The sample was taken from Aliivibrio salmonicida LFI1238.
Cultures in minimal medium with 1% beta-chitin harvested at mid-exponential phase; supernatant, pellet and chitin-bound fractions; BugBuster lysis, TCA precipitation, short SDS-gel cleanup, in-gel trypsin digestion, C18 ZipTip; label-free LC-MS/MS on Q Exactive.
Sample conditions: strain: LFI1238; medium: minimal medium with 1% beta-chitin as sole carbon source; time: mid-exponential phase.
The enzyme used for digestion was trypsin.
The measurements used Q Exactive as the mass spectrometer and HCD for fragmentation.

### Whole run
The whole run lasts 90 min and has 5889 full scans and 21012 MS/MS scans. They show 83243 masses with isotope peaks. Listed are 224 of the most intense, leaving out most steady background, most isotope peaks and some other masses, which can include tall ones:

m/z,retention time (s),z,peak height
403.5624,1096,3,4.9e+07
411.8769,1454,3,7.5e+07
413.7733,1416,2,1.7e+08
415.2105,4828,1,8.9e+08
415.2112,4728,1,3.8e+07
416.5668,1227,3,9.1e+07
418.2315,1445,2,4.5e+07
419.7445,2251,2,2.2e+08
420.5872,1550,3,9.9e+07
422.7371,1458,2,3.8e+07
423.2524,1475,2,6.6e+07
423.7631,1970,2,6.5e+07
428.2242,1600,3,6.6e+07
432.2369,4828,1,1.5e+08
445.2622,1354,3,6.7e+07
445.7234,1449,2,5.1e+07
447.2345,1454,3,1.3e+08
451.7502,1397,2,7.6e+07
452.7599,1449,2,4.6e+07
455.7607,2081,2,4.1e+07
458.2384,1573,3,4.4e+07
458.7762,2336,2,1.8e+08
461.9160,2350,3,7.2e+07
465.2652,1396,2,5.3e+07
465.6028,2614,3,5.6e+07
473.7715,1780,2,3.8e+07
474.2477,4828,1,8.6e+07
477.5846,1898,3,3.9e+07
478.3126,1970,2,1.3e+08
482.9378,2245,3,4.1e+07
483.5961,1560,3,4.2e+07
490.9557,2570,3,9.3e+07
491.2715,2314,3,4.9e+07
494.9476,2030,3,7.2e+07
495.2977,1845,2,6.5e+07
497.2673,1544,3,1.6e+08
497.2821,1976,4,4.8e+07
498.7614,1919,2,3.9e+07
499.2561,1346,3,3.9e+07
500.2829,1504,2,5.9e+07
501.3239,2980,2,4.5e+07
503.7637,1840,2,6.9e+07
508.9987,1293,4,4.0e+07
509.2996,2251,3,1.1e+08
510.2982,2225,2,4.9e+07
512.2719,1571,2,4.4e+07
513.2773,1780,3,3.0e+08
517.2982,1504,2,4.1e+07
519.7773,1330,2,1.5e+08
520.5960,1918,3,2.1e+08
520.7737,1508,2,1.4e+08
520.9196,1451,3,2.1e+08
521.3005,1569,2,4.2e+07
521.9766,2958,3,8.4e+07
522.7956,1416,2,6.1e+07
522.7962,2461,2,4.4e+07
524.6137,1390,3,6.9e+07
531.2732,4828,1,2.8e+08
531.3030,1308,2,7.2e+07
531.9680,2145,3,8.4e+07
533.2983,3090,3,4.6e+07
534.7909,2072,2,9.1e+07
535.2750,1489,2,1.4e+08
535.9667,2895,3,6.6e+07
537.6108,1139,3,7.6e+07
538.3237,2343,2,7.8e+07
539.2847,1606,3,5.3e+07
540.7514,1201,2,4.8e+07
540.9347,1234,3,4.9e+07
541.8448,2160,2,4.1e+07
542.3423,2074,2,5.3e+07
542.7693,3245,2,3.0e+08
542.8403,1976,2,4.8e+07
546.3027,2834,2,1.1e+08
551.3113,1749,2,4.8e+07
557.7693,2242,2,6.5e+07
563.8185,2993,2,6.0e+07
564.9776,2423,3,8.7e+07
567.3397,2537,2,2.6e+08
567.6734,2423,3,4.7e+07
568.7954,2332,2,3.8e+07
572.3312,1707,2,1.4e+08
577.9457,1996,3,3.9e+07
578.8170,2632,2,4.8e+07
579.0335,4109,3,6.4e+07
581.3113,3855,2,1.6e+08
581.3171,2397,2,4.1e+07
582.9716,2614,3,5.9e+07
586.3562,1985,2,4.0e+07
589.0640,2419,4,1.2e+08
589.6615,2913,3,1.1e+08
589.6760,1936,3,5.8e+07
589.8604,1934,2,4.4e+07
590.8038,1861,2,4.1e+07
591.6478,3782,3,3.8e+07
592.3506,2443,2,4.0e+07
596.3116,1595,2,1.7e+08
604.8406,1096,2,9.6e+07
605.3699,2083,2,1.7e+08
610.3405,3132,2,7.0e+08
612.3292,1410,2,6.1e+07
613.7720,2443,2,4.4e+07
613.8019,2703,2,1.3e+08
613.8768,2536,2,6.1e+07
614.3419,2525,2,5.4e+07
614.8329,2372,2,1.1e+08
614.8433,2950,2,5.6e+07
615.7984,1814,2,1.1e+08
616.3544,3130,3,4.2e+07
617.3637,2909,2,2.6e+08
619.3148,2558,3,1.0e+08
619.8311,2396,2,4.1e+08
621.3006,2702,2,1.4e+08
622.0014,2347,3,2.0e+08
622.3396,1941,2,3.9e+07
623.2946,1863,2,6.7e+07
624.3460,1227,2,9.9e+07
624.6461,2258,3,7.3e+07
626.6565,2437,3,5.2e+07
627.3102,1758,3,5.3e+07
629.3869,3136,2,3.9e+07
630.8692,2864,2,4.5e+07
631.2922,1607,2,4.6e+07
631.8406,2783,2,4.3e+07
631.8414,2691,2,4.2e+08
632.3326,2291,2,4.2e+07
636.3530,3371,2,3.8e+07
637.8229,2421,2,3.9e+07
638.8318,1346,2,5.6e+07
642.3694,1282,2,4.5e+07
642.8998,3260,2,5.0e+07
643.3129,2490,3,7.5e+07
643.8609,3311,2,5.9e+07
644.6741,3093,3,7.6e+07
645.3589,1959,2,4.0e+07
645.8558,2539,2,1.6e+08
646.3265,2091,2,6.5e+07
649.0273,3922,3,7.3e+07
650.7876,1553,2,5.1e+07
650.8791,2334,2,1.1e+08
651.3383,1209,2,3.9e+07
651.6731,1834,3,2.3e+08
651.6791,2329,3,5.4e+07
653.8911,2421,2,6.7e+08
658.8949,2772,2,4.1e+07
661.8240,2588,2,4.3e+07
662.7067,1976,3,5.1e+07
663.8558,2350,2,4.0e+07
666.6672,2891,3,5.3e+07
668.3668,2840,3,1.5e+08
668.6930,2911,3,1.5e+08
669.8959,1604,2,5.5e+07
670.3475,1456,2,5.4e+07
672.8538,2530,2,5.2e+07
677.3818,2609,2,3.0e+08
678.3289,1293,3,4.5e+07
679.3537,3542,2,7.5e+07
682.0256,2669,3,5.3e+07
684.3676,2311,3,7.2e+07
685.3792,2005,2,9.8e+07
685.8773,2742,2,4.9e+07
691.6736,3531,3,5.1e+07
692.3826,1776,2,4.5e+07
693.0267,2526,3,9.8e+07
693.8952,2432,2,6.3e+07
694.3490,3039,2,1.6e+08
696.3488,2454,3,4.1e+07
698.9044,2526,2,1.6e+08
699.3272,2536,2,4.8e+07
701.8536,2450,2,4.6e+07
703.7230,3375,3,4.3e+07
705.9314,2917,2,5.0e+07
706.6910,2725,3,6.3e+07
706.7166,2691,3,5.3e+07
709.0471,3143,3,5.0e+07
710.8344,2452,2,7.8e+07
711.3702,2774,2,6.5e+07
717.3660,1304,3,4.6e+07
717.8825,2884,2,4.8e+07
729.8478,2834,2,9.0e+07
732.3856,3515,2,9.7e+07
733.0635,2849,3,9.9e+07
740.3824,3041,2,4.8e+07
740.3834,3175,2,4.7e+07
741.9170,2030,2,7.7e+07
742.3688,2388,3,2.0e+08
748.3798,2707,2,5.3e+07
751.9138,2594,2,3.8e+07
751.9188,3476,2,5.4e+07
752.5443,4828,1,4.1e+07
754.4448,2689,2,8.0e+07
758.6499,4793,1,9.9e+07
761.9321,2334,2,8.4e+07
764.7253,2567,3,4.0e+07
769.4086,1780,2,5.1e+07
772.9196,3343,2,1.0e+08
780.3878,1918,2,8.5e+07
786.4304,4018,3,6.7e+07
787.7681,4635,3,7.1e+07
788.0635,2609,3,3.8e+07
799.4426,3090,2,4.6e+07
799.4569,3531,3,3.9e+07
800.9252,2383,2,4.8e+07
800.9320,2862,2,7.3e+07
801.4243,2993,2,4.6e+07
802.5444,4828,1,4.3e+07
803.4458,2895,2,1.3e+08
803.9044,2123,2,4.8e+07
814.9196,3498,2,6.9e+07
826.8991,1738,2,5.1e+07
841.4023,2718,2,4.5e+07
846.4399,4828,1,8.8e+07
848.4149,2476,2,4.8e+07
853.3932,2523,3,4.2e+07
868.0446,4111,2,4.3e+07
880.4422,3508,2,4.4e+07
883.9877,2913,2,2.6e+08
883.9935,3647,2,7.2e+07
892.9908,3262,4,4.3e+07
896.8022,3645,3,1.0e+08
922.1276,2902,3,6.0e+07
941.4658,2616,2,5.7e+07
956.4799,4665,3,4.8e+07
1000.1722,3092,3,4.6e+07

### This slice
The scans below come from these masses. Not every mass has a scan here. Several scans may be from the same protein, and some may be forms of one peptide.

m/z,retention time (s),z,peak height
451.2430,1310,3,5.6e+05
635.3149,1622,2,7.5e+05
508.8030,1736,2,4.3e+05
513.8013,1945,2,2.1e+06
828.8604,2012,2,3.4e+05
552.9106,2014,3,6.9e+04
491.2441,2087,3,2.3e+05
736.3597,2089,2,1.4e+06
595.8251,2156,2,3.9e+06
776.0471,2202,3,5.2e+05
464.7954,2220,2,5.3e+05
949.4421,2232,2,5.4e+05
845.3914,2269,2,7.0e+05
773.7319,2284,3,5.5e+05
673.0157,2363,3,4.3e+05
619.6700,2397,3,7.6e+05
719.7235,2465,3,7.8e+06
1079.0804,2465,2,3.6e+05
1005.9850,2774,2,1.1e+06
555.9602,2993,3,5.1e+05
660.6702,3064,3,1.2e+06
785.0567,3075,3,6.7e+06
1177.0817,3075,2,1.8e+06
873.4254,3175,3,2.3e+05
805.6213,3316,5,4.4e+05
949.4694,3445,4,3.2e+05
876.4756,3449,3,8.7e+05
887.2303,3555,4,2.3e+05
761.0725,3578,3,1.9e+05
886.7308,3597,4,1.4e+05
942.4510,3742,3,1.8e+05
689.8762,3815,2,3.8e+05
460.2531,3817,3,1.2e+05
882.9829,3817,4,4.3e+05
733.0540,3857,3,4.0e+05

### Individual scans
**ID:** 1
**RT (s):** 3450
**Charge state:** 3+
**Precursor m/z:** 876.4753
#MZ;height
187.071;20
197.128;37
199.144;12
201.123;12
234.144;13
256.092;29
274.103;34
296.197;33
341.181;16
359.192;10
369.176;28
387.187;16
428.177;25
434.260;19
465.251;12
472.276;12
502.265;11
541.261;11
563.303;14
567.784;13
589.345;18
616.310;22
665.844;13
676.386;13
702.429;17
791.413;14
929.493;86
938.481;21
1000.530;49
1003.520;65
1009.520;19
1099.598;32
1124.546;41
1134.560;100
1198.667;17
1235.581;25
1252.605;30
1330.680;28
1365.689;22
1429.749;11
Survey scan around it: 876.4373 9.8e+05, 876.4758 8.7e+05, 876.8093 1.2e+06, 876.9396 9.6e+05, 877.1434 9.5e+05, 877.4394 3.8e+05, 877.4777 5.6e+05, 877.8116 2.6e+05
Ion assignments:
| m/z | ion |
|---|---|
| 1134.56 | b11 |
| 929.49 | y8 |
| 1003.52 | b10 |
| 1000.53 | y9 |
| 197.13 | internal-PV |
| 296.20 | internal-PVV |
| 1099.60 | y10 |
| 1330.68 | b13 |
| 428.18 | internal-PTND |
| 616.31 | b12^2 |
| 589.35 | b6 |
| 702.43 | b7 |
| 1198.67 | y11 |
| 665.84 | b13^2 |
| 567.78 | b11^2 |
| 465.25 | y8^2 |
| 199.14 | internal-VV |
| 541.26 | internal-PTNDL |
| 1429.75 | b14 |
| 502.27 | b10^2 |
Rank 1: HGPLALIDADMPVVVVAPTNDLLEK - highly likely, 90%
Likely also present: GESLLQDAFDIESLSK, charge 2, m/z 876.44; its peaks: b2 187.07, y2 234.14, b3 274.10, b4 387.19, y4 434.26, y5 563.30, y6 676.39, y7 791.41, y8 938.48, y9 1009.52, y10 1124.55, y11 1252.61, y12 1365.69

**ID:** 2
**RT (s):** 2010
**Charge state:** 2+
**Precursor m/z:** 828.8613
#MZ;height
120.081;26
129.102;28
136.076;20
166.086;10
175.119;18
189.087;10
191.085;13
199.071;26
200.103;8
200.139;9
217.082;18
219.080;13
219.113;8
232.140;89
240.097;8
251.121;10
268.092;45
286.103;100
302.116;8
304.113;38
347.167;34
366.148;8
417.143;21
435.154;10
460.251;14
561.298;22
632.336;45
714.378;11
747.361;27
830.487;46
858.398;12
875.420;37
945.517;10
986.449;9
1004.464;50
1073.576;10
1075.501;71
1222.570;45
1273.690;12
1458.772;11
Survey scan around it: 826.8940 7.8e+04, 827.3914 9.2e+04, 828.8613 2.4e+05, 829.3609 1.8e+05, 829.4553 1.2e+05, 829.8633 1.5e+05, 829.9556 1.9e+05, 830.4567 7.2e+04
Ion assignments:
| m/z | ion |
|---|---|
| 286.10 | b3-H2O |
| 232.14 | y2 |
| 1075.50 | y10 |
| 1004.46 | y9 |
| 632.34 | y6 |
| 1222.57 | y11 |
| 304.11 | b3 |
| 875.42 | y8 |
| 347.17 | y3 |
| 747.36 | y7 |
| 199.07 | b2-H2O |
| 120.08 | immonium F |
| 561.30 | y5 |
| 417.14 | b4-H2O |
| 175.12 | y1 |
| 217.08 | b2 |
| 460.25 | y4 |
| 219.08 | internal-SM |
| 191.09 | internal-SM-CO |
| 858.40 | y8-NH3 |
| 189.09 | a2 |
| 435.15 | b4 |
| 986.45 | y9-H2O |
| 219.11 | internal-FA |
| 366.15 | internal-SMF |
Rank 1: DTSMFAEQDATIDGR - almost certain, 99%
Likely also present: AKGQSLQDPFLNALR, charge 2, m/z 829.45; its peaks: b2 200.14, y7 830.49, y8 945.52, y9 1073.58, y11 1273.69, y13 1458.77

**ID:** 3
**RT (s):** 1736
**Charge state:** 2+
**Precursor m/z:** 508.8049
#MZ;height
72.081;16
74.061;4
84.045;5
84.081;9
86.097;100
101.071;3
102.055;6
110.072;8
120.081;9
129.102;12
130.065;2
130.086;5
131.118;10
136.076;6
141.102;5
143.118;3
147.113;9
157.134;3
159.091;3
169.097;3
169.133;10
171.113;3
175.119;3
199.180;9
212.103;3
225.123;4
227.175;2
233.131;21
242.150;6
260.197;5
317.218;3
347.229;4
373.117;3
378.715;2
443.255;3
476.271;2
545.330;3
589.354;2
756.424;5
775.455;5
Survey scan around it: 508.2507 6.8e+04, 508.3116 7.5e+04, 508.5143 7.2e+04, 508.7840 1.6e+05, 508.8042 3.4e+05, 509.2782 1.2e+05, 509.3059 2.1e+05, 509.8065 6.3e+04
Ion assignments:
| m/z | ion |
|---|---|
| 86.10 | immonium L/I |
| 72.08 | immonium V |
| 129.10 | y1-H2O |
| 84.08 | immonium K-NH3 |
| 147.11 | y1 |
| 242.15 | b2 |
| 102.06 | immonium E |
| 130.09 | y1-NH3 |
| 260.20 | y2 |
| 775.46 | y7 |
| 84.05 | immonium E-H2O |
| 225.12 | b2-NH3 |
| 347.23 | y3 |
| 101.07 | immonium Q |
| 443.26 | y8-H2O^2 |
| 589.35 | y5 |
| 476.27 | y4 |
Rank 1: IQSVLESLK - almost certain, 99%

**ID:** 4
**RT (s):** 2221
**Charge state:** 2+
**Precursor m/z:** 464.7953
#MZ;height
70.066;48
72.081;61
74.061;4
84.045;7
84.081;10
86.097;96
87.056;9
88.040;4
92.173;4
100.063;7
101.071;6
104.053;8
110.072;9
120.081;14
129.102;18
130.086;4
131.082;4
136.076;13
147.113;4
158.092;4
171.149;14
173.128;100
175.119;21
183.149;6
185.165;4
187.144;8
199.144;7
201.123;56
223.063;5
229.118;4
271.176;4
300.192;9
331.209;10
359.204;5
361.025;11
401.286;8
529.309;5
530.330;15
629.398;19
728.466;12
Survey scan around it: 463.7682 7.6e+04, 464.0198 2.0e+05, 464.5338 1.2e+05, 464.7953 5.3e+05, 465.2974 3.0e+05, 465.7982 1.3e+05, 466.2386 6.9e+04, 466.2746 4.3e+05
Ion assignments:
| m/z | ion |
|---|---|
| 173.13 | a2 |
| 86.10 | immonium L/I |
| 72.08 | immonium V |
| 201.12 | b2 |
| 175.12 | y1 |
| 629.40 | y5 |
| 530.33 | y4 |
| 171.15 | internal-VV-CO |
| 728.47 | y6 |
| 300.19 | b3 |
| 401.29 | y3 |
| 84.05 | immonium E-H2O |
| 199.14 | internal-VV |
| 229.12 | internal-VE |
| 158.09 | y1-NH3 |
| 271.18 | y2-NH3 |
Rank 1: SLVVELIR - almost certain, 99%

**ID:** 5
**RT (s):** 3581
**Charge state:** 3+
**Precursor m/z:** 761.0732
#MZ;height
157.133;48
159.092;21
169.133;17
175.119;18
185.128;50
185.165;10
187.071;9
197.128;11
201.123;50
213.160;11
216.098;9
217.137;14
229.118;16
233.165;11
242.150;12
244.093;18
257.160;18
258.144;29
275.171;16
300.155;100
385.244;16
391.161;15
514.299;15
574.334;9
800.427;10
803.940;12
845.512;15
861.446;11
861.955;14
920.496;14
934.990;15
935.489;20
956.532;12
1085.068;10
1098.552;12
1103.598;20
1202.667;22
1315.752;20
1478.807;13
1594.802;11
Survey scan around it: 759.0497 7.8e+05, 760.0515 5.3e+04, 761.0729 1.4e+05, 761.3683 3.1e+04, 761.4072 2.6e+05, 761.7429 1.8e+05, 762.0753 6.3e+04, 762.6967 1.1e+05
Ion assignments:
| m/z | ion |
|---|---|
| 300.16 | b3 |
| 201.12 | internal-DI-CO |
| 185.13 | b2 |
| 157.13 | a2 |
| 258.14 | y2-NH3 |
| 1202.67 | y9 |
| 159.09 | immonium W |
| 1315.75 | y10 |
| 1103.60 | y8 |
| 935.49 | y14^2 iso1 |
| 244.09 | internal-DQ |
| 257.16 | y2-H2O |
| 275.17 | y2 |
| 229.12 | internal-DI |
| 934.99 | y14^2 |
| 391.16 | internal-FDQ |
| 861.96 | y13^2 iso1 |
| 1478.81 | y11 |
| 803.94 | y12^2 |
| 242.15 | internal-IQ |
| 956.53 | y7 |
| 861.45 | y13^2 |
| 213.16 | internal-LV |
| 185.17 | internal-LV-CO |
| 800.43 | y6 |
| 216.10 | internal-DQ-CO |
| 187.07 | internal-AD |
| 574.33 | y4 |
Rank 1: IADIFDQYLVFRPEWIQK - almost certain, 99%

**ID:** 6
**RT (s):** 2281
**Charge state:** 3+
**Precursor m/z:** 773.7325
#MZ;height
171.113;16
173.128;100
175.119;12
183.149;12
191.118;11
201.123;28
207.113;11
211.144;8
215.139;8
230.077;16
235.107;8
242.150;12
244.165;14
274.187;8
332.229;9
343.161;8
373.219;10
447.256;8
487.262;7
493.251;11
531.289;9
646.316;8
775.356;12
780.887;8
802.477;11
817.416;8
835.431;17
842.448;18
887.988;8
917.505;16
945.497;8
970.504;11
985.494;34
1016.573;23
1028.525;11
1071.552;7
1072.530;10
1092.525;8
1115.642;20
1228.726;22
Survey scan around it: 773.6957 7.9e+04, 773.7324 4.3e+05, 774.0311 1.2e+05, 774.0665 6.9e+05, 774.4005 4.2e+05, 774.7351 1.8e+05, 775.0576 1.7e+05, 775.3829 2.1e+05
Ion assignments:
| m/z | ion |
|---|---|
| 985.49 | y8 |
| 835.43 | b7 |
| 175.12 | y1 |
| 775.36 | y6 |
| 493.25 | y8^2 |
| 1072.53 | y9 |
| 531.29 | y4 |
| 274.19 | y2 |
| 817.42 | b7-H2O |
| 646.32 | y5 |
| 215.14 | a2 |
Rank 1: ELVDHIQPLTTSPLEDQEVR - highly likely, 90%

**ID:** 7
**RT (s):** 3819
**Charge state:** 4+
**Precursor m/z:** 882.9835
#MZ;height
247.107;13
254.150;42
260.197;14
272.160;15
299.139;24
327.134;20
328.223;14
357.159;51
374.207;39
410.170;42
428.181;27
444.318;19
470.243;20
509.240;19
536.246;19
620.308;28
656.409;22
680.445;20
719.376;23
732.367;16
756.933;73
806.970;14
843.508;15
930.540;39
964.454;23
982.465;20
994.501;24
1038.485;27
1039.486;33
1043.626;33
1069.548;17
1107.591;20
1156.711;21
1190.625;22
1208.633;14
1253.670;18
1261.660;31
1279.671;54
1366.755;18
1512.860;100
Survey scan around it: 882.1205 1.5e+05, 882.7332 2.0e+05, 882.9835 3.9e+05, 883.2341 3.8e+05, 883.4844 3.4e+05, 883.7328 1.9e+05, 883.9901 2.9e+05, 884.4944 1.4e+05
Ion assignments:
| m/z | ion |
|---|---|
| 1512.86 | y13 |
| 756.93 | y13^2 |
| 1279.67 | b12 |
| 357.16 | internal-PMQ |
| 410.17 | internal-YYT-H2O |
| 930.54 | y8 |
| 374.21 | internal-PIY |
| 1043.63 | y9 |
| 1261.66 | b12-H2O |
| 428.18 | internal-YYT |
| 299.14 | internal-YY-CO |
| 994.50 | b9 |
| 1190.63 | b11-H2O |
| 1156.71 | y10 |
| 470.24 | internal-PMQL |
| 327.13 | internal-YY |
| 1107.59 | b10 |
| 680.45 | y6 |
| 444.32 | y4 |
| 536.25 | internal-PHVSD |
| 843.51 | y7 |
| 260.20 | y2 |
| 328.22 | b3 |
| 1208.63 | b11 |
Rank 1: IITMPHVSDITAPIYYTVPMQLLSYHVALIK as its M+1 isotope - highly likely, 90%

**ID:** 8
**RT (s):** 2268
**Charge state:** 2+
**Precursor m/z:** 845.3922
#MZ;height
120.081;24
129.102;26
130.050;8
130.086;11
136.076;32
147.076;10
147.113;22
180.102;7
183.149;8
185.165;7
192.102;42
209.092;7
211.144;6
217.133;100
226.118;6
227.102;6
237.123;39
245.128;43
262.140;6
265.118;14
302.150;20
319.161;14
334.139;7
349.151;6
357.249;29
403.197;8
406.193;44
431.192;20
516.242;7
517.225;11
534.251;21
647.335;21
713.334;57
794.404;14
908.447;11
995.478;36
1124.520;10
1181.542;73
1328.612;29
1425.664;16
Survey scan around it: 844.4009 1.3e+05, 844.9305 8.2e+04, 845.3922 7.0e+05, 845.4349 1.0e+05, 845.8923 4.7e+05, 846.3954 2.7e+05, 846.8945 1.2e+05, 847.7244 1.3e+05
Ion assignments:
| m/z | ion |
|---|---|
| 217.13 | internal-PF-CO |
| 1181.54 | y11 |
| 713.33 | y13^2 |
| 406.19 | y4 |
| 245.13 | internal-PF |
| 237.12 | a2 |
| 995.48 | y9 |
| 136.08 | immonium Y |
| 1328.61 | y12 |
| 129.10 | y1-H2O |
| 120.08 | immonium F |
| 147.11 | y1 |
| 534.25 | y5 |
| 647.34 | y6 |
| 431.19 | internal-PFGE |
| 302.15 | internal-PFG |
| 1425.66 | y13 |
| 265.12 | b2 |
| 794.40 | y7 |
| 319.16 | y3 |
| 130.09 | y1-NH3 |
| 908.45 | y8 |
| 517.23 | y5-NH3 |
| 1124.52 | y10 |
| 403.20 | internal-TPFG |
| 516.24 | y5-H2O |
| 334.14 | internal-FGE |
| 262.14 | y2 |
| 349.15 | internal-SNF |
Rank 1: YTPFGESNFLQSGDK - almost certain, 99%

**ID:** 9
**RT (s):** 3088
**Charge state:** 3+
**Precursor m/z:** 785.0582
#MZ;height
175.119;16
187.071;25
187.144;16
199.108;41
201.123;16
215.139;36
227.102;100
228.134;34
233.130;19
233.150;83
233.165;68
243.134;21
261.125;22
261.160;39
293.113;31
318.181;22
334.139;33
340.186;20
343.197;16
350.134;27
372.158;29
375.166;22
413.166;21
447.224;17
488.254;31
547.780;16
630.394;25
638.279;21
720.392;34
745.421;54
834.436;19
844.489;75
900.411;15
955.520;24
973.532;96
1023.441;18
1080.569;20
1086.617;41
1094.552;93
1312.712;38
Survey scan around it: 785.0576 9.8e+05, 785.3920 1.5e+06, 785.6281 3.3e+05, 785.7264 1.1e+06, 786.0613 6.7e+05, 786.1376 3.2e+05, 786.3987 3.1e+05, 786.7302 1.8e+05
Ion assignments:
| m/z | ion |
|---|---|
| 227.10 | internal-PE |
| 973.53 | y8 |
| 233.15 | y2 |
| 844.49 | y7 |
| 233.17 | a2 |
| 745.42 | y6 |
| 199.11 | internal-TP |
| 1086.62 | y9 |
| 261.16 | b2 |
| 1312.71 | y11 |
| 215.14 | y2-H2O |
| 334.14 | internal-FGE |
| 293.11 | internal-EY |
| 350.13 | internal-GEY |
| 187.07 | internal-GE |
| 630.39 | y5 |
| 955.52 | y8-H2O |
| 318.18 | b3 |
| 243.13 | internal-EI |
| 340.19 | internal-PEI |
| 1023.44 | b10-H2O |
| 447.22 | b4 |
| 343.20 | y3-H2O |
Rank 1: IFGEYEGGSTPEIEVDRLQTL - almost certain, 99%

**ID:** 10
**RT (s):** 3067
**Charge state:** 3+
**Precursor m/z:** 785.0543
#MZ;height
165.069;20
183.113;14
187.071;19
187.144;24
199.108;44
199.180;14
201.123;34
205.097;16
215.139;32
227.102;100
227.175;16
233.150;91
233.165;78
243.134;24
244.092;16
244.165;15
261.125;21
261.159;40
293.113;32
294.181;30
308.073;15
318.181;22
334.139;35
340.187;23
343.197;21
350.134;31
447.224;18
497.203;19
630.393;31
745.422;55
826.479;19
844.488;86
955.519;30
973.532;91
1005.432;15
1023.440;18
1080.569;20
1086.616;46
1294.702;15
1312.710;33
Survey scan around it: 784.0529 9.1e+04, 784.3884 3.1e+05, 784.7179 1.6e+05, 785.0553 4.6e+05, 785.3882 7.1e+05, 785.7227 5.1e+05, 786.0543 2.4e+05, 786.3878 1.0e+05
The same precursor as scan 9 and at about the same time. Shared peaks include scan 9's b4, y2, y5, y6, y7, y8, y9 and y11.
Ion assignments:
| m/z | ion |
|---|---|
| 227.10 | internal-PE |
| 233.15 | y2 |
| 973.53 | y8 |
| 844.49 | y7 |
| 233.17 | a2 |
| 745.42 | y6 |
| 1086.62 | y9 |
| 199.11 | internal-TP |
| 261.16 | b2 |
| 334.14 | internal-FGE |
| 1312.71 | y11 |
| 215.14 | y2-H2O |
| 293.11 | internal-EY |
| 630.39 | y5 |
| 350.13 | internal-GEY |
| 955.52 | y8-H2O |
| 243.13 | internal-EI |
| 340.19 | internal-PEI |
| 318.18 | b3 |
| 343.20 | y3-H2O |
| 187.07 | internal-GE |
| 826.48 | y7-H2O |
| 497.20 | internal-FGEY |
| 1023.44 | b10-H2O |
| 447.22 | b4 |
| 244.09 | internal-EGG |
| 205.10 | internal-FG |
| 1294.70 | y11-H2O |
Rank 1: IFGEYEGGSTPEIEVDRLQTL - almost certain, 99%

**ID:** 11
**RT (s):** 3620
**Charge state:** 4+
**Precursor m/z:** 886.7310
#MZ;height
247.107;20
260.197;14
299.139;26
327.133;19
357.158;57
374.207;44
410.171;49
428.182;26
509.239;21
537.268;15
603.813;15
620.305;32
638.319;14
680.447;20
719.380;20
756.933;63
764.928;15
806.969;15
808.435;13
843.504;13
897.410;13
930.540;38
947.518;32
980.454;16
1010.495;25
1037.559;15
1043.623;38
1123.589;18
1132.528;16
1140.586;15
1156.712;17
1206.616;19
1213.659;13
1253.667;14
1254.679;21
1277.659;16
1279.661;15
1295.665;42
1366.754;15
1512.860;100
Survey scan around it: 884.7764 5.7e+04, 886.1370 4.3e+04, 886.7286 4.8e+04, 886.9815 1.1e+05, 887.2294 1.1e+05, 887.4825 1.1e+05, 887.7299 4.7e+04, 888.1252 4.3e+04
Ion assignments:
| m/z | ion |
|---|---|
| 1512.86 | y13 |
| 756.93 | y13^2 |
| 357.16 | internal-PMQ |
| 410.17 | internal-YYT-H2O |
| 374.21 | internal-PIY |
| 1295.67 | b12 |
| 930.54 | y8 |
| 1043.62 | y9 |
| 428.18 | internal-YYT |
| 299.14 | internal-YY-CO |
| 1010.50 | b9 |
| 680.45 | y6 |
| 327.13 | internal-YY |
| 1206.62 | b11-H2O |
| 1123.59 | b10 |
| 1156.71 | y10 |
| 1277.66 | b12-H2O |
| 537.27 | internal-PIYY |
| 603.81 | b11-H2O^2 |
| 638.32 | internal-PIYYT |
| 260.20 | y2 |
| 843.50 | y7 |
| 808.44 | b7 |
Rank 1: IITM[+15.9949]PHVSDITAPIYYTVPMQLLSYHVALIK - highly likely, 90%

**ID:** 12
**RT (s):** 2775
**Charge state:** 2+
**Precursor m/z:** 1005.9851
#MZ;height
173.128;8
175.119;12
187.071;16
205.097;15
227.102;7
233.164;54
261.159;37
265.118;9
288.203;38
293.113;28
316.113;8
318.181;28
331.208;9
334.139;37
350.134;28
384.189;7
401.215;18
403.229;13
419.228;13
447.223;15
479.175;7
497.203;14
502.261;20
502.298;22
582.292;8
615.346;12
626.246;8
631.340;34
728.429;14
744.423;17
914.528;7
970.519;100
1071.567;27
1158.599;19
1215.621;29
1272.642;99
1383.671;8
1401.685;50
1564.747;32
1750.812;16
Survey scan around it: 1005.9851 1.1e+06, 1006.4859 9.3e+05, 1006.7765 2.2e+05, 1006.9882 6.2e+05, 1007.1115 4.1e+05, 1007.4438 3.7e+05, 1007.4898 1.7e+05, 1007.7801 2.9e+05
Relative to scan 10, this peptide measures about 342.19 Da lighter. Recurring here: that scan's b2, b3 and b4. Moved by the same mass: scan 10's y5 to 288.20 (y2 here), y6 to 403.23 (y3 here), y7 to 502.30 (y4 here), y8 to 631.34 (y5 here), y9 to 744.42 (y6 here).
Ion assignments:
| m/z | ion |
|---|---|
| 970.52 | y8 |
| 1272.64 | y12 |
| 233.16 | a2 |
| 1401.69 | y13 |
| 288.20 | y2 |
| 334.14 | internal-FGE |
| 261.16 | b2 |
| 631.34 | y5 |
| 1564.75 | y14 |
| 1215.62 | y11 |
| 350.13 | internal-GEY |
| 318.18 | b3 |
| 293.11 | internal-EY |
| 1071.57 | y9 |
| 502.30 | y4 |
| 1158.60 | y10 |
| 744.42 | y6 |
| 187.07 | internal-GE |
| 1750.81 | y16 |
| 205.10 | internal-FG |
| 447.22 | b4 |
| 497.20 | internal-FGEY |
| 419.23 | a4 |
| 403.23 | y3 |
| 265.12 | internal-EY-CO |
| 1383.67 | y13-H2O |
| 479.18 | internal-GEYE |
| 227.10 | internal-PE |
Rank 1: IFGEYEGGSTPEIEVDRL - almost certain, 99%

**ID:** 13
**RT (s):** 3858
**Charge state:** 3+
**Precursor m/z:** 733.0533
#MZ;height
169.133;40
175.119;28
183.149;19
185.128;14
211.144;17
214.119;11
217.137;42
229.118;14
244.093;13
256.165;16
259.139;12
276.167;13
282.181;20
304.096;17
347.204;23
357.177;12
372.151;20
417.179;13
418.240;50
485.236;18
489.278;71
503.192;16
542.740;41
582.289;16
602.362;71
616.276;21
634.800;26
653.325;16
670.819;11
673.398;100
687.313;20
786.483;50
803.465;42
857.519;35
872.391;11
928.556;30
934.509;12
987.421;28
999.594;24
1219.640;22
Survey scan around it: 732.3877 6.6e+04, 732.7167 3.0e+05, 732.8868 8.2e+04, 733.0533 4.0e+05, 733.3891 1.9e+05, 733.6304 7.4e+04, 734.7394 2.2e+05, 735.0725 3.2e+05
Ion assignments:
| m/z | ion |
|---|---|
| 673.40 | y7 |
| 602.36 | y6 |
| 489.28 | y5 |
| 418.24 | y4 |
| 786.48 | y8 |
| 857.52 | y9 |
| 928.56 | y10 |
| 987.42 | b9 |
| 175.12 | y1 |
| 999.59 | y11 |
| 347.20 | y3 |
| 616.28 | b5 |
| 282.18 | internal-PLA |
| 372.15 | internal-DQQ |
| 687.31 | b6 |
| 183.15 | internal-PL-CO |
| 485.24 | b4 |
| 211.14 | internal-PL |
| 256.17 | internal-LAA |
| 503.19 | internal-DQQM |
| 185.13 | internal-LA |
| 229.12 | b2 |
| 276.17 | y2 |
| 244.09 | internal-DQ |
| 259.14 | y2-NH3 |
| 357.18 | b3 |
| 872.39 | b8 |
| 214.12 | internal-AAA |
Rank 1: IDQQMAGQDPLAAALALAAATR as its M+1 isotope - almost certain, 99%

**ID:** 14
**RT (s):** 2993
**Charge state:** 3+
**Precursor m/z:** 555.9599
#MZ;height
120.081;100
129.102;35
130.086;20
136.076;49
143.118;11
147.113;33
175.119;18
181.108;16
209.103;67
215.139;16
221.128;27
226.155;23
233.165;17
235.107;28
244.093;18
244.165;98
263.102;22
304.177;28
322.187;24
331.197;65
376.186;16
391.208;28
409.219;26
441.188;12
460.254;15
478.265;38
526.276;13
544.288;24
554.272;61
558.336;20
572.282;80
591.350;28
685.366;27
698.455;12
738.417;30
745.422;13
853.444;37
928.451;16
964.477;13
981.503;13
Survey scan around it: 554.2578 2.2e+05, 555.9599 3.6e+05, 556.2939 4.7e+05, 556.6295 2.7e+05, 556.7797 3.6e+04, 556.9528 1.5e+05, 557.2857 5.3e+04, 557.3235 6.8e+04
Ion assignments:
| m/z | ion |
|---|---|
| 120.08 | immonium F |
| 244.17 | y2 |
| 572.28 | b5 |
| 209.10 | b2 |
| 331.20 | y3 |
| 554.27 | b5-H2O |
| 136.08 | immonium Y |
| 478.27 | y4 |
| 853.44 | y7 |
| 129.10 | y1-H2O |
| 147.11 | y1 |
| 738.42 | y6 |
| 591.35 | y5 |
| 235.11 | internal-FS |
| 304.18 | b3-H2O |
| 391.21 | b4-H2O |
| 685.37 | b6 |
| 409.22 | b4 |
| 322.19 | b3 |
| 544.29 | a5 |
| 226.16 | y2-H2O |
| 263.10 | internal-DF |
| 130.09 | y1-NH3 |
| 244.09 | internal-QD |
| 181.11 | a2 |
| 928.45 | b8 |
| 376.19 | internal-DFL |
| 460.25 | y4-H2O |
| 981.50 | y8 |
| 964.48 | y8-NH3 |
Rank 1: HALSYLQDFLFSPK - almost certain, 99%

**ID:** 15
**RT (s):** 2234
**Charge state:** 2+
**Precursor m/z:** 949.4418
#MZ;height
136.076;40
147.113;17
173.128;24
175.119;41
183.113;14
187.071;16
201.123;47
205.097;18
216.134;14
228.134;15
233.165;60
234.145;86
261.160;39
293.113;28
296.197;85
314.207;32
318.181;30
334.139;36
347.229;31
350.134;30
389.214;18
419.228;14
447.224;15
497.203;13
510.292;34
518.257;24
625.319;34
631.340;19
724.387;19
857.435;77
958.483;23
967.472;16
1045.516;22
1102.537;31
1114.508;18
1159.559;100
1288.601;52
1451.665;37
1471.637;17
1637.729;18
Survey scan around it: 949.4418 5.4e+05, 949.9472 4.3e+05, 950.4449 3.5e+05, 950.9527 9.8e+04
Compared with scan 12, this peptide measures about 113.09 Da lighter. Recurring here: that scan's b2, b3 and b4. Shifted by that mass: that scan's y2 to 175.12 (y1 here), y4 to 389.21 (y3 here), y5 to 518.26 (y4 here), y6 to 631.34 (y5 here), y8 to 857.44 (y7 here).
Ion assignments:
| m/z | ion |
|---|---|
| 1159.56 | y11 |
| 857.44 | y7 |
| 233.17 | a2 |
| 1288.60 | y12 |
| 175.12 | y1 |
| 136.08 | immonium Y |
| 261.16 | b2 |
| 1451.67 | y13 |
| 334.14 | internal-FGE |
| 1102.54 | y10 |
| 318.18 | b3 |
| 350.13 | internal-GEY |
| 293.11 | internal-EY |
| 518.26 | y4 |
| 958.48 | y8 |
| 1045.52 | y9 |
| 631.34 | y5 |
| 205.10 | internal-FG |
| 389.21 | y3 |
| 1637.73 | y15 |
| 187.07 | internal-GE |
| 447.22 | b4 |
| 419.23 | a4 |
| 497.20 | internal-FGEY |
Rank 1: IFGEYEGGSTPEIEVDR - almost certain, 99%
Likely also present: ISILNNEM[+15.9949]NEVDYISK, charge 2, m/z 949.46; its peaks: y1 147.11, b2 201.12, y2 234.15, b3 314.21, y3 347.23, y4 510.29, y5 625.32, y6 724.39, y8 967.47, y9 1114.51, y12 1471.64

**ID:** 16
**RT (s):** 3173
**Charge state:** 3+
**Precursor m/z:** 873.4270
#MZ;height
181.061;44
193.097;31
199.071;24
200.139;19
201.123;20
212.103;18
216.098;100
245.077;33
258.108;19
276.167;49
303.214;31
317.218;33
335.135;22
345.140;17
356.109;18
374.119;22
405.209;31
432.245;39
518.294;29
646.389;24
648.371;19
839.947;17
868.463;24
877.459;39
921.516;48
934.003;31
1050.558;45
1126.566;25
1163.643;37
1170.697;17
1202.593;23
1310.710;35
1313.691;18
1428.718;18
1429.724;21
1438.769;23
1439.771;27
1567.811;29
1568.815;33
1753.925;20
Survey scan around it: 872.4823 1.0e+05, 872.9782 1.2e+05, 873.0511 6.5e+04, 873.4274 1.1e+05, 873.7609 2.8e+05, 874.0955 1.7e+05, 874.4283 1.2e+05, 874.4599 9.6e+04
Ion assignments:
| m/z | ion |
|---|---|
| 216.10 | b2 |
| 276.17 | y2 |
| 921.52 | y7 |
| 1050.56 | y8 |
| 877.46 | y14^2 |
| 1163.64 | y9 |
| 1310.71 | y10 |
| 245.08 | internal-ED |
| 1568.82 | y12 iso1 |
| 405.21 | y3 |
| 934.00 | y15^2 |
| 518.29 | y4 |
| 1567.81 | y12 |
| 1439.77 | y11 iso1 |
| 646.39 | y5 |
| 199.07 | b2-NH3 |
| 1438.77 | y11 |
| 374.12 | internal-EDE |
| 1753.93 | y14 |
| 201.12 | internal-LS |
| 258.11 | internal-QE |
| 356.11 | internal-EDE-H2O |
| 345.14 | b3 |
Rank 1: SQEDEYLSVEQFLEFQKIETR - almost certain, 99%

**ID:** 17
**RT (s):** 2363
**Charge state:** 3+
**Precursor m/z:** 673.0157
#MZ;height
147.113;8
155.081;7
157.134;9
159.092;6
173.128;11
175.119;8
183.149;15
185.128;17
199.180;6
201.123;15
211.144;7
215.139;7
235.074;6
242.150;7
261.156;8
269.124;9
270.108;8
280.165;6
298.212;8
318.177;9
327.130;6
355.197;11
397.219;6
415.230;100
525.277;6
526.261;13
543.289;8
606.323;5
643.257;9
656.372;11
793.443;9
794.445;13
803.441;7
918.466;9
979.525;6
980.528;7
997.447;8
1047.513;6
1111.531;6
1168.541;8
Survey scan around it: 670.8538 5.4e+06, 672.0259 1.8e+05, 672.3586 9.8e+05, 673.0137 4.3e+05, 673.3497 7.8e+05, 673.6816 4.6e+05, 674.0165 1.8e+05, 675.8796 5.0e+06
Ion assignments: none made
Rank 1: no reliable match

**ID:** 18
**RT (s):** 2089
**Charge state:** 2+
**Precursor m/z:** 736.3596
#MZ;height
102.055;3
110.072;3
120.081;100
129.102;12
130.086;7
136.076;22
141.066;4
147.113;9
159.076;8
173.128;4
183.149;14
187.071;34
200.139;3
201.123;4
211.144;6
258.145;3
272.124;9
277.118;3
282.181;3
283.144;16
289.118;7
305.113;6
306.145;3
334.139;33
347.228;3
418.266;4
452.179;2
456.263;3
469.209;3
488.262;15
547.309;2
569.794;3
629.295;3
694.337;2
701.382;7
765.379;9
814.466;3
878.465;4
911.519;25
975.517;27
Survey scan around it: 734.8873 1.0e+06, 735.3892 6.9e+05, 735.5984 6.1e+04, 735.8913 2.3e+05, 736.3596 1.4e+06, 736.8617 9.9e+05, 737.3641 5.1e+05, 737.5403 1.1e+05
Ion assignments:
| m/z | ion |
|---|---|
| 120.08 | immonium F |
| 187.07 | b2 |
| 334.14 | b3 |
| 975.52 | y9 |
| 911.52 | y9-CH4SO |
| 136.08 | immonium Y |
| 488.26 | y9^2 |
| 183.15 | internal-PI-CO |
| 129.10 | y1-H2O |
| 147.11 | y1 |
| 765.38 | y7 |
| 159.08 | a2 |
| 130.09 | y1-NH3 |
| 701.38 | y7-CH4SO |
| 211.14 | internal-PI |
| 201.12 | internal-SL |
| 173.13 | internal-SL-CO |
| 878.47 | y8 |
| 418.27 | y4 |
| 347.23 | y3 |
| 306.15 | a3 |
| 277.12 | internal-EF |
| 282.18 | internal-PIA |
| 629.30 | internal-PIAM[+15.9949]EA |
| 814.47 | y8-CH4SO |
| 102.06 | immonium E |
| 456.26 | y9-CH4SO^2 |
| 569.79 | y10^2 |
| 547.31 | y5 |
| 694.34 | y6 |
Rank 1: GEFYPIAM[+15.9949]EASLK - almost certain, 99%

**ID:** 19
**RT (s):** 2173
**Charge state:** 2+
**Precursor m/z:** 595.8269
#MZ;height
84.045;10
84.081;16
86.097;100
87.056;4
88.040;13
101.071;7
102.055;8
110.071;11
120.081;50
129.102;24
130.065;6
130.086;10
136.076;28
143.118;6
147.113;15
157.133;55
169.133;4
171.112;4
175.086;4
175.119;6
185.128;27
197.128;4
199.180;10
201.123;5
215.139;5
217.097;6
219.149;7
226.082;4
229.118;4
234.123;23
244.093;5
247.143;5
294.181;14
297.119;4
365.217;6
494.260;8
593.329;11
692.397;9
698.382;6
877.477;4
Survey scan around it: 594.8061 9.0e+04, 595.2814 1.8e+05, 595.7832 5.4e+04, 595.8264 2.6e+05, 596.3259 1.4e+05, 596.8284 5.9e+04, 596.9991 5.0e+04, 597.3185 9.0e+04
Ion assignments:
| m/z | ion |
|---|---|
| 86.10 | immonium L/I |
| 157.13 | a2 |
| 120.08 | immonium F |
| 185.13 | b2 |
| 129.10 | y1-H2O |
| 84.08 | immonium K-NH3 |
| 147.11 | y1 |
| 294.18 | y2 |
| 593.33 | y5 |
| 84.05 | immonium E-H2O |
| 130.09 | y1-NH3 |
| 692.40 | y6 |
| 102.06 | immonium E |
| 494.26 | y4 |
| 143.12 | internal-AV-CO |
| 365.22 | y3 |
| 244.09 | internal-EN |
| 201.12 | internal-VE-CO |
| 226.08 | internal-EN-H2O |
| 171.11 | internal-AV |
| 87.06 | immonium N |
| 877.48 | y8 |
| 229.12 | internal-VE |
Rank 1: ALENAVVEAFK - almost certain, 99%

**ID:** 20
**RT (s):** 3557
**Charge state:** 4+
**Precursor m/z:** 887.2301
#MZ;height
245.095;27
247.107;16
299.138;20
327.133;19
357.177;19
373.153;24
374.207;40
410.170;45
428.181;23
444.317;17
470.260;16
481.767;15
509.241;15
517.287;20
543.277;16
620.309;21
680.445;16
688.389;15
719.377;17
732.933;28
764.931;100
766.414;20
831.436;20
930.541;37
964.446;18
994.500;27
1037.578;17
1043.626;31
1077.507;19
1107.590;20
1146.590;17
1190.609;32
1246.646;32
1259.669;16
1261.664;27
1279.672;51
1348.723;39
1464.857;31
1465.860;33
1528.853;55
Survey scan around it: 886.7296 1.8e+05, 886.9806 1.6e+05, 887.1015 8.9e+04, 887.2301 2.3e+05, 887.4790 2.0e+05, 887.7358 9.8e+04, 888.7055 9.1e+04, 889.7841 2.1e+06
Ion assignments:
| m/z | ion |
|---|---|
| 764.93 | y13^2 |
| 1528.85 | y13 |
| 1279.67 | b12 |
| 410.17 | internal-YYT-H2O |
| 374.21 | internal-PIY |
| 930.54 | y8 |
| 1465.86 | y13-CH4SO iso1 |
| 1464.86 | y13-CH4SO |
| 1043.63 | y9 |
| 732.93 | y13-CH4SO^2 |
| 994.50 | b9 |
| 1261.66 | b12-H2O |
| 373.15 | internal-PM[+15.9949]Q |
| 428.18 | internal-YYT |
| 1107.59 | b10 |
| 444.32 | y4 |
| 680.45 | y6 |
Rank 1: IITMPHVSDITAPIYYTVPM[+15.9949]QLLSYHVALIK as its M+2 isotope - highly likely, 90%

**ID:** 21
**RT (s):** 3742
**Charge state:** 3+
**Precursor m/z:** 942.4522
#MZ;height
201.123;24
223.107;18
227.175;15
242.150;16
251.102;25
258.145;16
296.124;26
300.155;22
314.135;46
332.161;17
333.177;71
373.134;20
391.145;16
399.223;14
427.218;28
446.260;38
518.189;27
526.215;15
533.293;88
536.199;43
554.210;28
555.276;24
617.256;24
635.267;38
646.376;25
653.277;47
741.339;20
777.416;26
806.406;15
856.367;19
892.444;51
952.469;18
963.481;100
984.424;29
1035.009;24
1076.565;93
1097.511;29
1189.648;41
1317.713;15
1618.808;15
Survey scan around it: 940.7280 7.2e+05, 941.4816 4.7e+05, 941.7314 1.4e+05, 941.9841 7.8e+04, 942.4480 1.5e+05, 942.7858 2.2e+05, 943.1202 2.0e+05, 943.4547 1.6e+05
Ion assignments:
| m/z | ion |
|---|---|
| 963.48 | y9 |
| 1076.57 | y10 |
| 533.29 | y5 |
| 333.18 | y3 |
| 892.44 | y8 |
| 653.28 | b6 |
| 314.14 | internal-PSE |
| 536.20 | b5-H2O |
| 1189.65 | y11 |
| 635.27 | b6-H2O |
| 446.26 | y4 |
| 554.21 | b5 |
| 427.22 | internal-PSEI |
| 777.42 | y7 |
| 296.12 | internal-PSE-H2O |
| 646.38 | y6 |
| 251.10 | internal-SY |
| 555.28 | internal-PSEIQ |
| 201.12 | internal-IS |
| 300.16 | internal-LAD |
| 373.13 | b4-H2O |
| 223.11 | internal-SY-CO |
| 332.16 | internal-MIS |
| 258.15 | y2-H2O |
| 242.15 | internal-IQ |
| 391.15 | b4 |
| 227.18 | internal-IL |
| 526.22 | a5 |
| 1317.71 | y13 |
| 1618.81 | y16 |
Rank 1: TSDSYVPSEIQGEDGAILADMISIGEK - almost certain, 99%

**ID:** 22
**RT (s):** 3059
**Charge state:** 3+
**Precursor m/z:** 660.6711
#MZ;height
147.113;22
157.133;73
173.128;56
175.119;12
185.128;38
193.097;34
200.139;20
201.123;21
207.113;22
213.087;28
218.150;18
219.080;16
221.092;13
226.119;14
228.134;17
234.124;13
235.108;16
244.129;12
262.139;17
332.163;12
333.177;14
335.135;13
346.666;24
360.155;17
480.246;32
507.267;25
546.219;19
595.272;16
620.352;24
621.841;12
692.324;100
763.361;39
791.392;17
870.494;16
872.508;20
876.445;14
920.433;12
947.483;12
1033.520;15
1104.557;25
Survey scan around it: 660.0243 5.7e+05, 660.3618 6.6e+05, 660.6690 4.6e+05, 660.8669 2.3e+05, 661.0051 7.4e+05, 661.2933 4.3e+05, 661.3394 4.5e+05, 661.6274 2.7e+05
Ion assignments:
| m/z | ion |
|---|---|
| 692.32 | y6 |
| 157.13 | a2 |
| 173.13 | internal-LS-CO |
| 763.36 | y7 |
| 185.13 | b2 |
| 480.25 | y4 |
| 213.09 | internal-PD |
| 1104.56 | b10 |
| 346.67 | y6^2 |
| 207.11 | internal-SF-CO |
| 147.11 | y1 |
| 201.12 | internal-LS |
| 546.22 | internal-PDFAD |
| 360.16 | internal-PDF |
| 262.14 | y2 |
| 791.39 | b7 |
| 235.11 | internal-SF |
| 595.27 | y5 |
| 1033.52 | b9 |
| 333.18 | y3 |
| 876.45 | y8 |
| 947.48 | y9 |
| 244.13 | y2-H2O |
Rank 1: ALSFDKEIEALAPDFADK - almost certain, 98%

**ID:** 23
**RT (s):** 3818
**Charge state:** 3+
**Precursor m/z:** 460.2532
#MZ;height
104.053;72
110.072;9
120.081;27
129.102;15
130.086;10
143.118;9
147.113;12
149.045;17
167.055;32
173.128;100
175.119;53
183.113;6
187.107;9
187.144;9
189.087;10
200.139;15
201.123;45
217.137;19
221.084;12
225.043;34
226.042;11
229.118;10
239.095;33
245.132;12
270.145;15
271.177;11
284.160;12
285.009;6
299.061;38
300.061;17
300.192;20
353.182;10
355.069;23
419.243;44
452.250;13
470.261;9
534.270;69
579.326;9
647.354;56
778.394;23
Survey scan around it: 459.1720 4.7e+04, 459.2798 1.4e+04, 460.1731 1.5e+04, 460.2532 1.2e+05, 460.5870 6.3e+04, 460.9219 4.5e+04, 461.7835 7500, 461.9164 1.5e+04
Ion assignments:
| m/z | ion |
|---|---|
| 173.13 | a2 |
| 104.05 | immonium M |
| 534.27 | y4 |
| 647.35 | y5 |
| 175.12 | y1 |
| 201.12 | b2 |
| 419.24 | y3 |
| 778.39 | y6 |
| 300.19 | b3 |
| 217.14 | internal-LM-CO |
| 245.13 | internal-LM |
| 271.18 | y2-NH3 |
| 229.12 | internal-LD |
| 189.09 | internal-ST |
| 470.26 | b5-H2O |
| 187.11 | internal-VS |
| 183.11 | b2-H2O |
Rank 1: SLVSTLMLDMLR - almost certain, 99%

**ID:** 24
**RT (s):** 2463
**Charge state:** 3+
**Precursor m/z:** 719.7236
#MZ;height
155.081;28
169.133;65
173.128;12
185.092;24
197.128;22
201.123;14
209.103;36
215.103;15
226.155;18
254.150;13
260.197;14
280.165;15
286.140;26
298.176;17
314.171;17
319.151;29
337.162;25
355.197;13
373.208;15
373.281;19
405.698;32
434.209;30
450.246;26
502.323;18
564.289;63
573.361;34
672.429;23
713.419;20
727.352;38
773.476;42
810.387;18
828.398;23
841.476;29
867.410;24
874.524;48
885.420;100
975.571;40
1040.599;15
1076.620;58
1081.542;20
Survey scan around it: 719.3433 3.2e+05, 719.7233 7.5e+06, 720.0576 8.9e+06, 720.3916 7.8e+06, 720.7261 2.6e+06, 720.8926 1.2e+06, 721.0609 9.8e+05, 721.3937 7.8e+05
Ion assignments:
| m/z | ion |
|---|---|
| 885.42 | b8 |
| 169.13 | internal-PV-CO |
| 564.29 | b5 |
| 1076.62 | y10 |
| 874.52 | y8 |
| 773.48 | y7 |
| 975.57 | y9 |
| 727.35 | b6 |
| 209.10 | b2 |
| 573.36 | y5 |
| 405.70 | b7-H2O^2 |
| 434.21 | b8-H2O^2 |
| 319.15 | b3-H2O |
| 155.08 | internal-GP |
| 450.25 | b4 |
| 337.16 | b3 |
| 867.41 | b8-H2O |
| 828.40 | b7 |
| 672.43 | y6 |
| 197.13 | internal-PV |
| 1081.54 | b10 |
| 373.28 | y3 |
| 502.32 | y4 |
| 810.39 | b7-H2O |
| 314.17 | internal-AEL |
| 298.18 | internal-PVT |
| 280.17 | internal-PVT-H2O |
| 373.21 | internal-TTVA |
| 260.20 | y2 |
| 201.12 | internal-VT |
| 254.15 | internal-GPV |
| 355.20 | internal-TGPV |
| 173.13 | internal-VT-CO |
Rank 1: HAQLNYTGPVTTTTVAELLK - almost certain, 99%

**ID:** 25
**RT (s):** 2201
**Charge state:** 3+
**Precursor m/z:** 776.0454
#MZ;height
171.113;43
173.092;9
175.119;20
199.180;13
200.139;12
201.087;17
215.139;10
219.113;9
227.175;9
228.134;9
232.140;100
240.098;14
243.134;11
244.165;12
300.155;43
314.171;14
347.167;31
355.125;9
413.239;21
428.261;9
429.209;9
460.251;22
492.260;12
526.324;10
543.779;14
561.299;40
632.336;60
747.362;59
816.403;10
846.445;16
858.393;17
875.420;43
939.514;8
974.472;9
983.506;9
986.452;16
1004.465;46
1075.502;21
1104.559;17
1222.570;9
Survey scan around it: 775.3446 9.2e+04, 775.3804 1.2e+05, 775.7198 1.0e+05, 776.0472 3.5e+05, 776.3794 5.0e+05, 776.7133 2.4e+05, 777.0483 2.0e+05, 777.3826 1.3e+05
Compared with scan 2, the neutral mass is about 669.41 Da heavier. The peaks in common include scan 2's y4, y5, y6, y7, y8, y9, y10 and y11. Shifted by that mass: that scan's b4 to 1104.56 (b10 here).
Ion assignments:
| m/z | ion |
|---|---|
| 232.14 | y2 |
| 632.34 | y6 |
| 747.36 | y7 |
| 1004.47 | y9 |
| 300.16 | b3 |
| 171.11 | b2 |
| 875.42 | y8 |
| 561.30 | y5 |
| 347.17 | y3 |
| 460.25 | y4 |
| 1075.50 | y10 |
| 413.24 | b4 |
| 175.12 | y1 |
| 858.39 | y8-NH3 |
| 1104.56 | b10 |
| 201.09 | internal-AE |
| 986.45 | y9-H2O |
| 314.17 | internal-AEL |
| 543.78 | b10-H2O^2 |
| 199.18 | internal-LL-CO |
| 243.13 | internal-EL |
| 215.14 | internal-TI |
| 526.32 | b5 |
| 219.11 | internal-FA |
| 173.09 | internal-AT |
| 1222.57 | y11 |
| 429.21 | y8-H2O^2 |
| 227.18 | internal-LL |
| 939.51 | b9-H2O |
Rank 1: VAELLKDTSM[+15.9949]FAEQDATIDGR - almost certain, 99%

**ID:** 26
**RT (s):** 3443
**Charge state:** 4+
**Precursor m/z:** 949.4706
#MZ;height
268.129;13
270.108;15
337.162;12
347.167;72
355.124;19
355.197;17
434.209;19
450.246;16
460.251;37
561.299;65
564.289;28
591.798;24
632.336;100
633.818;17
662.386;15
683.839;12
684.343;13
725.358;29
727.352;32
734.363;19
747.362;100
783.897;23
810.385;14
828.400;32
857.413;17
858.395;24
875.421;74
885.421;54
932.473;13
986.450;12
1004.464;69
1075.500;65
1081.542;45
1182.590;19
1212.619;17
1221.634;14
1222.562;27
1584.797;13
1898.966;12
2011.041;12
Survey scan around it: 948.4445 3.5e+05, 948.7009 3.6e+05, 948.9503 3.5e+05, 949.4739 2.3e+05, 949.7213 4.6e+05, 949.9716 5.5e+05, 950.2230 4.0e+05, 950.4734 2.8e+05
Against scan 24, this peptide measures about 1637.70 Da heavier. Recurring here: that scan's b3, b4, b5, b6, b7, b8 and b10.
Ion assignments:
| m/z | ion |
|---|---|
| 632.34 | y6 |
| 747.36 | y7 |
| 875.42 | y8 |
| 347.17 | y3 |
| 1004.46 | y9 |
| 1075.50 | y10 |
| 561.30 | y5 |
| 885.42 | b8 |
| 1081.54 | b10 |
| 460.25 | y4 |
| 828.40 | b7 |
| 727.35 | b6 |
| 564.29 | b5 |
| 1222.56 | y11 |
| 591.80 | b11^2 |
| 858.40 | y8-NH3 |
| 783.90 | b15-H2O^2 |
| 1182.59 | b11 |
| 734.36 | b14-H2O^2 |
| 434.21 | b8-H2O^2 |
| 1212.62 | b23-H2O^2 |
| 355.20 | internal-TGPV |
| 857.41 | y8-H2O |
| 450.25 | b4 |
| 1221.63 | b23^2 |
| 810.39 | b7-H2O |
| 1584.80 | b15 |
| 684.34 | b13-H2O^2 iso1 |
| 337.16 | b3 |
| 2011.04 | b19 |
| 986.45 | y9-H2O |
| 683.84 | b13-H2O^2 |
Rank 1: HAQLNYTGPVTTTTVAELLKDTSMFAEQDATIDGR - almost certain, 99%

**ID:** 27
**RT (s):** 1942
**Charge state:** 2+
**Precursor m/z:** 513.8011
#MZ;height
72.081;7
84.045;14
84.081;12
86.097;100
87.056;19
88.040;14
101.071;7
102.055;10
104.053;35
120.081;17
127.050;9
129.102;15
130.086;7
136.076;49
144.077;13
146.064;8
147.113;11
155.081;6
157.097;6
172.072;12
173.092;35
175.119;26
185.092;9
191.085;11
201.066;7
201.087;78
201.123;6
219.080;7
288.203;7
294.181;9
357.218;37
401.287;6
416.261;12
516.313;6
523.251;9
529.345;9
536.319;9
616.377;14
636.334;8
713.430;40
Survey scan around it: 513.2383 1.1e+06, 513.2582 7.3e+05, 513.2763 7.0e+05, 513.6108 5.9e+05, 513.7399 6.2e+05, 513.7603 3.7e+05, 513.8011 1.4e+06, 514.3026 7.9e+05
Ion assignments:
| m/z | ion |
|---|---|
| 86.10 | immonium L/I |
| 201.09 | b2 |
| 713.43 | y7 |
| 357.22 | y7^2 |
| 173.09 | a2 |
| 175.12 | y1 |
| 84.05 | immonium E-H2O |
| 616.38 | y6 |
| 416.26 | y4 |
| 102.06 | immonium E |
| 529.35 | y5 |
| 185.09 | internal-PS |
| 288.20 | y2 |
| 157.10 | internal-PS-CO |
| 201.12 | internal-SL |
Rank 1: AELPSLGAIR - almost certain, 99%

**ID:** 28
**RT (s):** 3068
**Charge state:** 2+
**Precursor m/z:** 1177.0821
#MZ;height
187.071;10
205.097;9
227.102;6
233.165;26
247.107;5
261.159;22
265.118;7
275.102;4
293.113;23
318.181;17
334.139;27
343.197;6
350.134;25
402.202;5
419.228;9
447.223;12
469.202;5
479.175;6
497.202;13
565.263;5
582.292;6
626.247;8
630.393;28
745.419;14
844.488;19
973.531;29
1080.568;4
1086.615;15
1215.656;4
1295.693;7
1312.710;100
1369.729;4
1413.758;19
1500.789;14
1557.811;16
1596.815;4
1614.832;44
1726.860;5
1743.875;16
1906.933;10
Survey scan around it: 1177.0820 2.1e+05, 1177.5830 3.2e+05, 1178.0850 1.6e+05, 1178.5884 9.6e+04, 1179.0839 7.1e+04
Same neutral mass as scan 9, at another charge and at about the same time. The peaks in common include that scan's b3, b4, y5, y6, y7, y8, y9 and y11.
Ion assignments:
| m/z | ion |
|---|---|
| 1312.71 | y11 |
| 1614.83 | y15 |
| 973.53 | y8 |
| 630.39 | y5 |
| 334.14 | internal-FGE |
| 233.17 | a2 |
| 350.13 | internal-GEY |
| 293.11 | internal-EY |
| 261.16 | b2 |
| 1413.76 | y12 |
| 844.49 | y7 |
| 318.18 | b3 |
| 1743.88 | y16 |
| 1557.81 | y14 |
| 1086.62 | y9 |
| 745.42 | y6 |
| 1500.79 | y13 |
| 497.20 | internal-FGEY |
| 447.22 | b4 |
| 1906.93 | y17 |
| 187.07 | internal-GE |
| 205.10 | internal-FG |
| 419.23 | a4 |
| 1295.69 | y11-NH3 |
| 265.12 | internal-EY-CO |
| 479.18 | internal-GEYE |
| 343.20 | y3-H2O |
| 227.10 | internal-PE |
| 1726.86 | y16-NH3 |
| 1215.66 | y10 |
| 275.10 | internal-EY-H2O |
| 1596.82 | y15-H2O |
Rank 1: IFGEYEGGSTPEIEVDRLQTL - almost certain, 99%

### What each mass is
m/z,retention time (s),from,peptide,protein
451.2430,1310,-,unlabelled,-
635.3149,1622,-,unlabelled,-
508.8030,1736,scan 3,IQSVLESLK,uup
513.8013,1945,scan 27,AELPSLGAIR,NADP or NAD utilising oxidoreductase (B6ESA9)
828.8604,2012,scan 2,DTSMFAEQDATIDGR,Exported protein (B6ES53)
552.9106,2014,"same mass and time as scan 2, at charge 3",DTSMFAEQDATIDGR,Exported protein (B6ES53)
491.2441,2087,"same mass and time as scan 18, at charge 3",GEFYPIAM[+15.9949]EASLK,glmS
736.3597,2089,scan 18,GEFYPIAM[+15.9949]EASLK,glmS
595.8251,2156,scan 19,ALENAVVEAFK,rraB
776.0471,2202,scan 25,VAELLKDTSM[+15.9949]FAEQDATIDGR,Exported protein (B6ES53)
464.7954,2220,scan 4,SLVVELIR,recC
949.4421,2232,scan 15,IFGEYEGGSTPEIEVDR,Exported protein (B6ES53)
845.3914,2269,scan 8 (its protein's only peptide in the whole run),YTPFGESNFLQSGDK,Uncharacterized protein (B6EIH1) (rests on one peptide)
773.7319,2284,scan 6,ELVDHIQPLTTSPLEDQEVR,recC
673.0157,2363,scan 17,unlabelled,-
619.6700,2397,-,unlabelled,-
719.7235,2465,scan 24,HAQLNYTGPVTTTTVAELLK,Exported protein (B6ES53)
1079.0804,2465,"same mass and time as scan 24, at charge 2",HAQLNYTGPVTTTTVAELLK,Exported protein (B6ES53)
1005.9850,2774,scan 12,IFGEYEGGSTPEIEVDRL,Exported protein (B6ES53)
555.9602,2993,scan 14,HALSYLQDFLFSPK,uup
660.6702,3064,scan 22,ALSFDKEIEALAPDFADK,glmS
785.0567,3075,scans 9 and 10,IFGEYEGGSTPEIEVDRLQTL,Exported protein (B6ES53)
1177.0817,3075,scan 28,IFGEYEGGSTPEIEVDRLQTL,Exported protein (B6ES53)
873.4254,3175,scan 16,SQEDEYLSVEQFLEFQKIETR,rraB
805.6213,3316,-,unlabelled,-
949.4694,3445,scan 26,HAQLNYTGPVTTTTVAELLKDTSMFAEQDATIDGR,Exported protein (B6ES53)
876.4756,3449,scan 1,HGPLALIDADMPVVVVAPTNDLLEK,glmS
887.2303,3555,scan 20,IITMPHVSDITAPIYYTVPM[+15.9949]QLLSYHVALIK as its M+2 isotope,glmS
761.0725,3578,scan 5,IADIFDQYLVFRPEWIQK,recC
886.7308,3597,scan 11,IITM[+15.9949]PHVSDITAPIYYTVPMQLLSYHVALIK,glmS
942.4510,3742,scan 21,TSDSYVPSEIQGEDGAILADMISIGEK,NADP or NAD utilising oxidoreductase (B6ESA9)
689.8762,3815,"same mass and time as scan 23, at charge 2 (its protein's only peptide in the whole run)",SLVSTLMLDMLR,CinA-like protein (B6EN47) (rests on one peptide)
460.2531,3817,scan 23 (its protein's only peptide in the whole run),SLVSTLMLDMLR,CinA-like protein (B6EN47) (rests on one peptide)
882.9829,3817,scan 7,IITMPHVSDITAPIYYTVPMQLLSYHVALIK as its M+1 isotope,glmS
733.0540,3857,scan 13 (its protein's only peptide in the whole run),IDQQMAGQDPLAAALALAAATR as its M+1 isotope,CinA-like protein (B6EN47) (rests on one peptide)

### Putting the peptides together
- Scans 1, 7, 11, 18, 20 and 22: 4 peptides of Glutamine--fructose-6-phosphate aminotransferase [isomerizing] (glmS, B6EN88). These scans cover residues 449-466, 475-487, 506-530 and 563-593 of its 610 residues.
- Scans 2, 9, 10, 12, 15, 24, 25, 26 and 28: 7 peptides of Exported protein (VSAL_II0784, B6ES53). These scans cover residues 30-64 and 105-125 of its 125 residues.
- Scans 3 and 14: 2 peptides of ATP-binding protein Uup (uup, B6ELS0). These scans cover residues 139-147 and 419-432 of its 636 residues.
- Scans 4, 5 and 6: 3 peptides of RecBCD enzyme subunit RecC (recC, B6EGE9). These scans cover residues 15-22, 131-148 and 926-945 of its 1127 residues.
- Scans 13 and 23: 2 peptides of CinA-like protein (VSAL_I1773, B6EN47). These scans cover residues 303-324 and 371-382 of its 410 residues.
- Scans 16 and 19: 2 peptides of Regulator of ribonuclease activity B (rraB, B6EMS8). These scans cover residues 2-22 and 52-62 of its 138 residues.
- Scans 21 and 27: 2 peptides of NADP or NAD utilising oxidoreductase (VSAL_II0842, B6ESA9). These scans cover residues 134-143 and 231-257 of its 325 residues.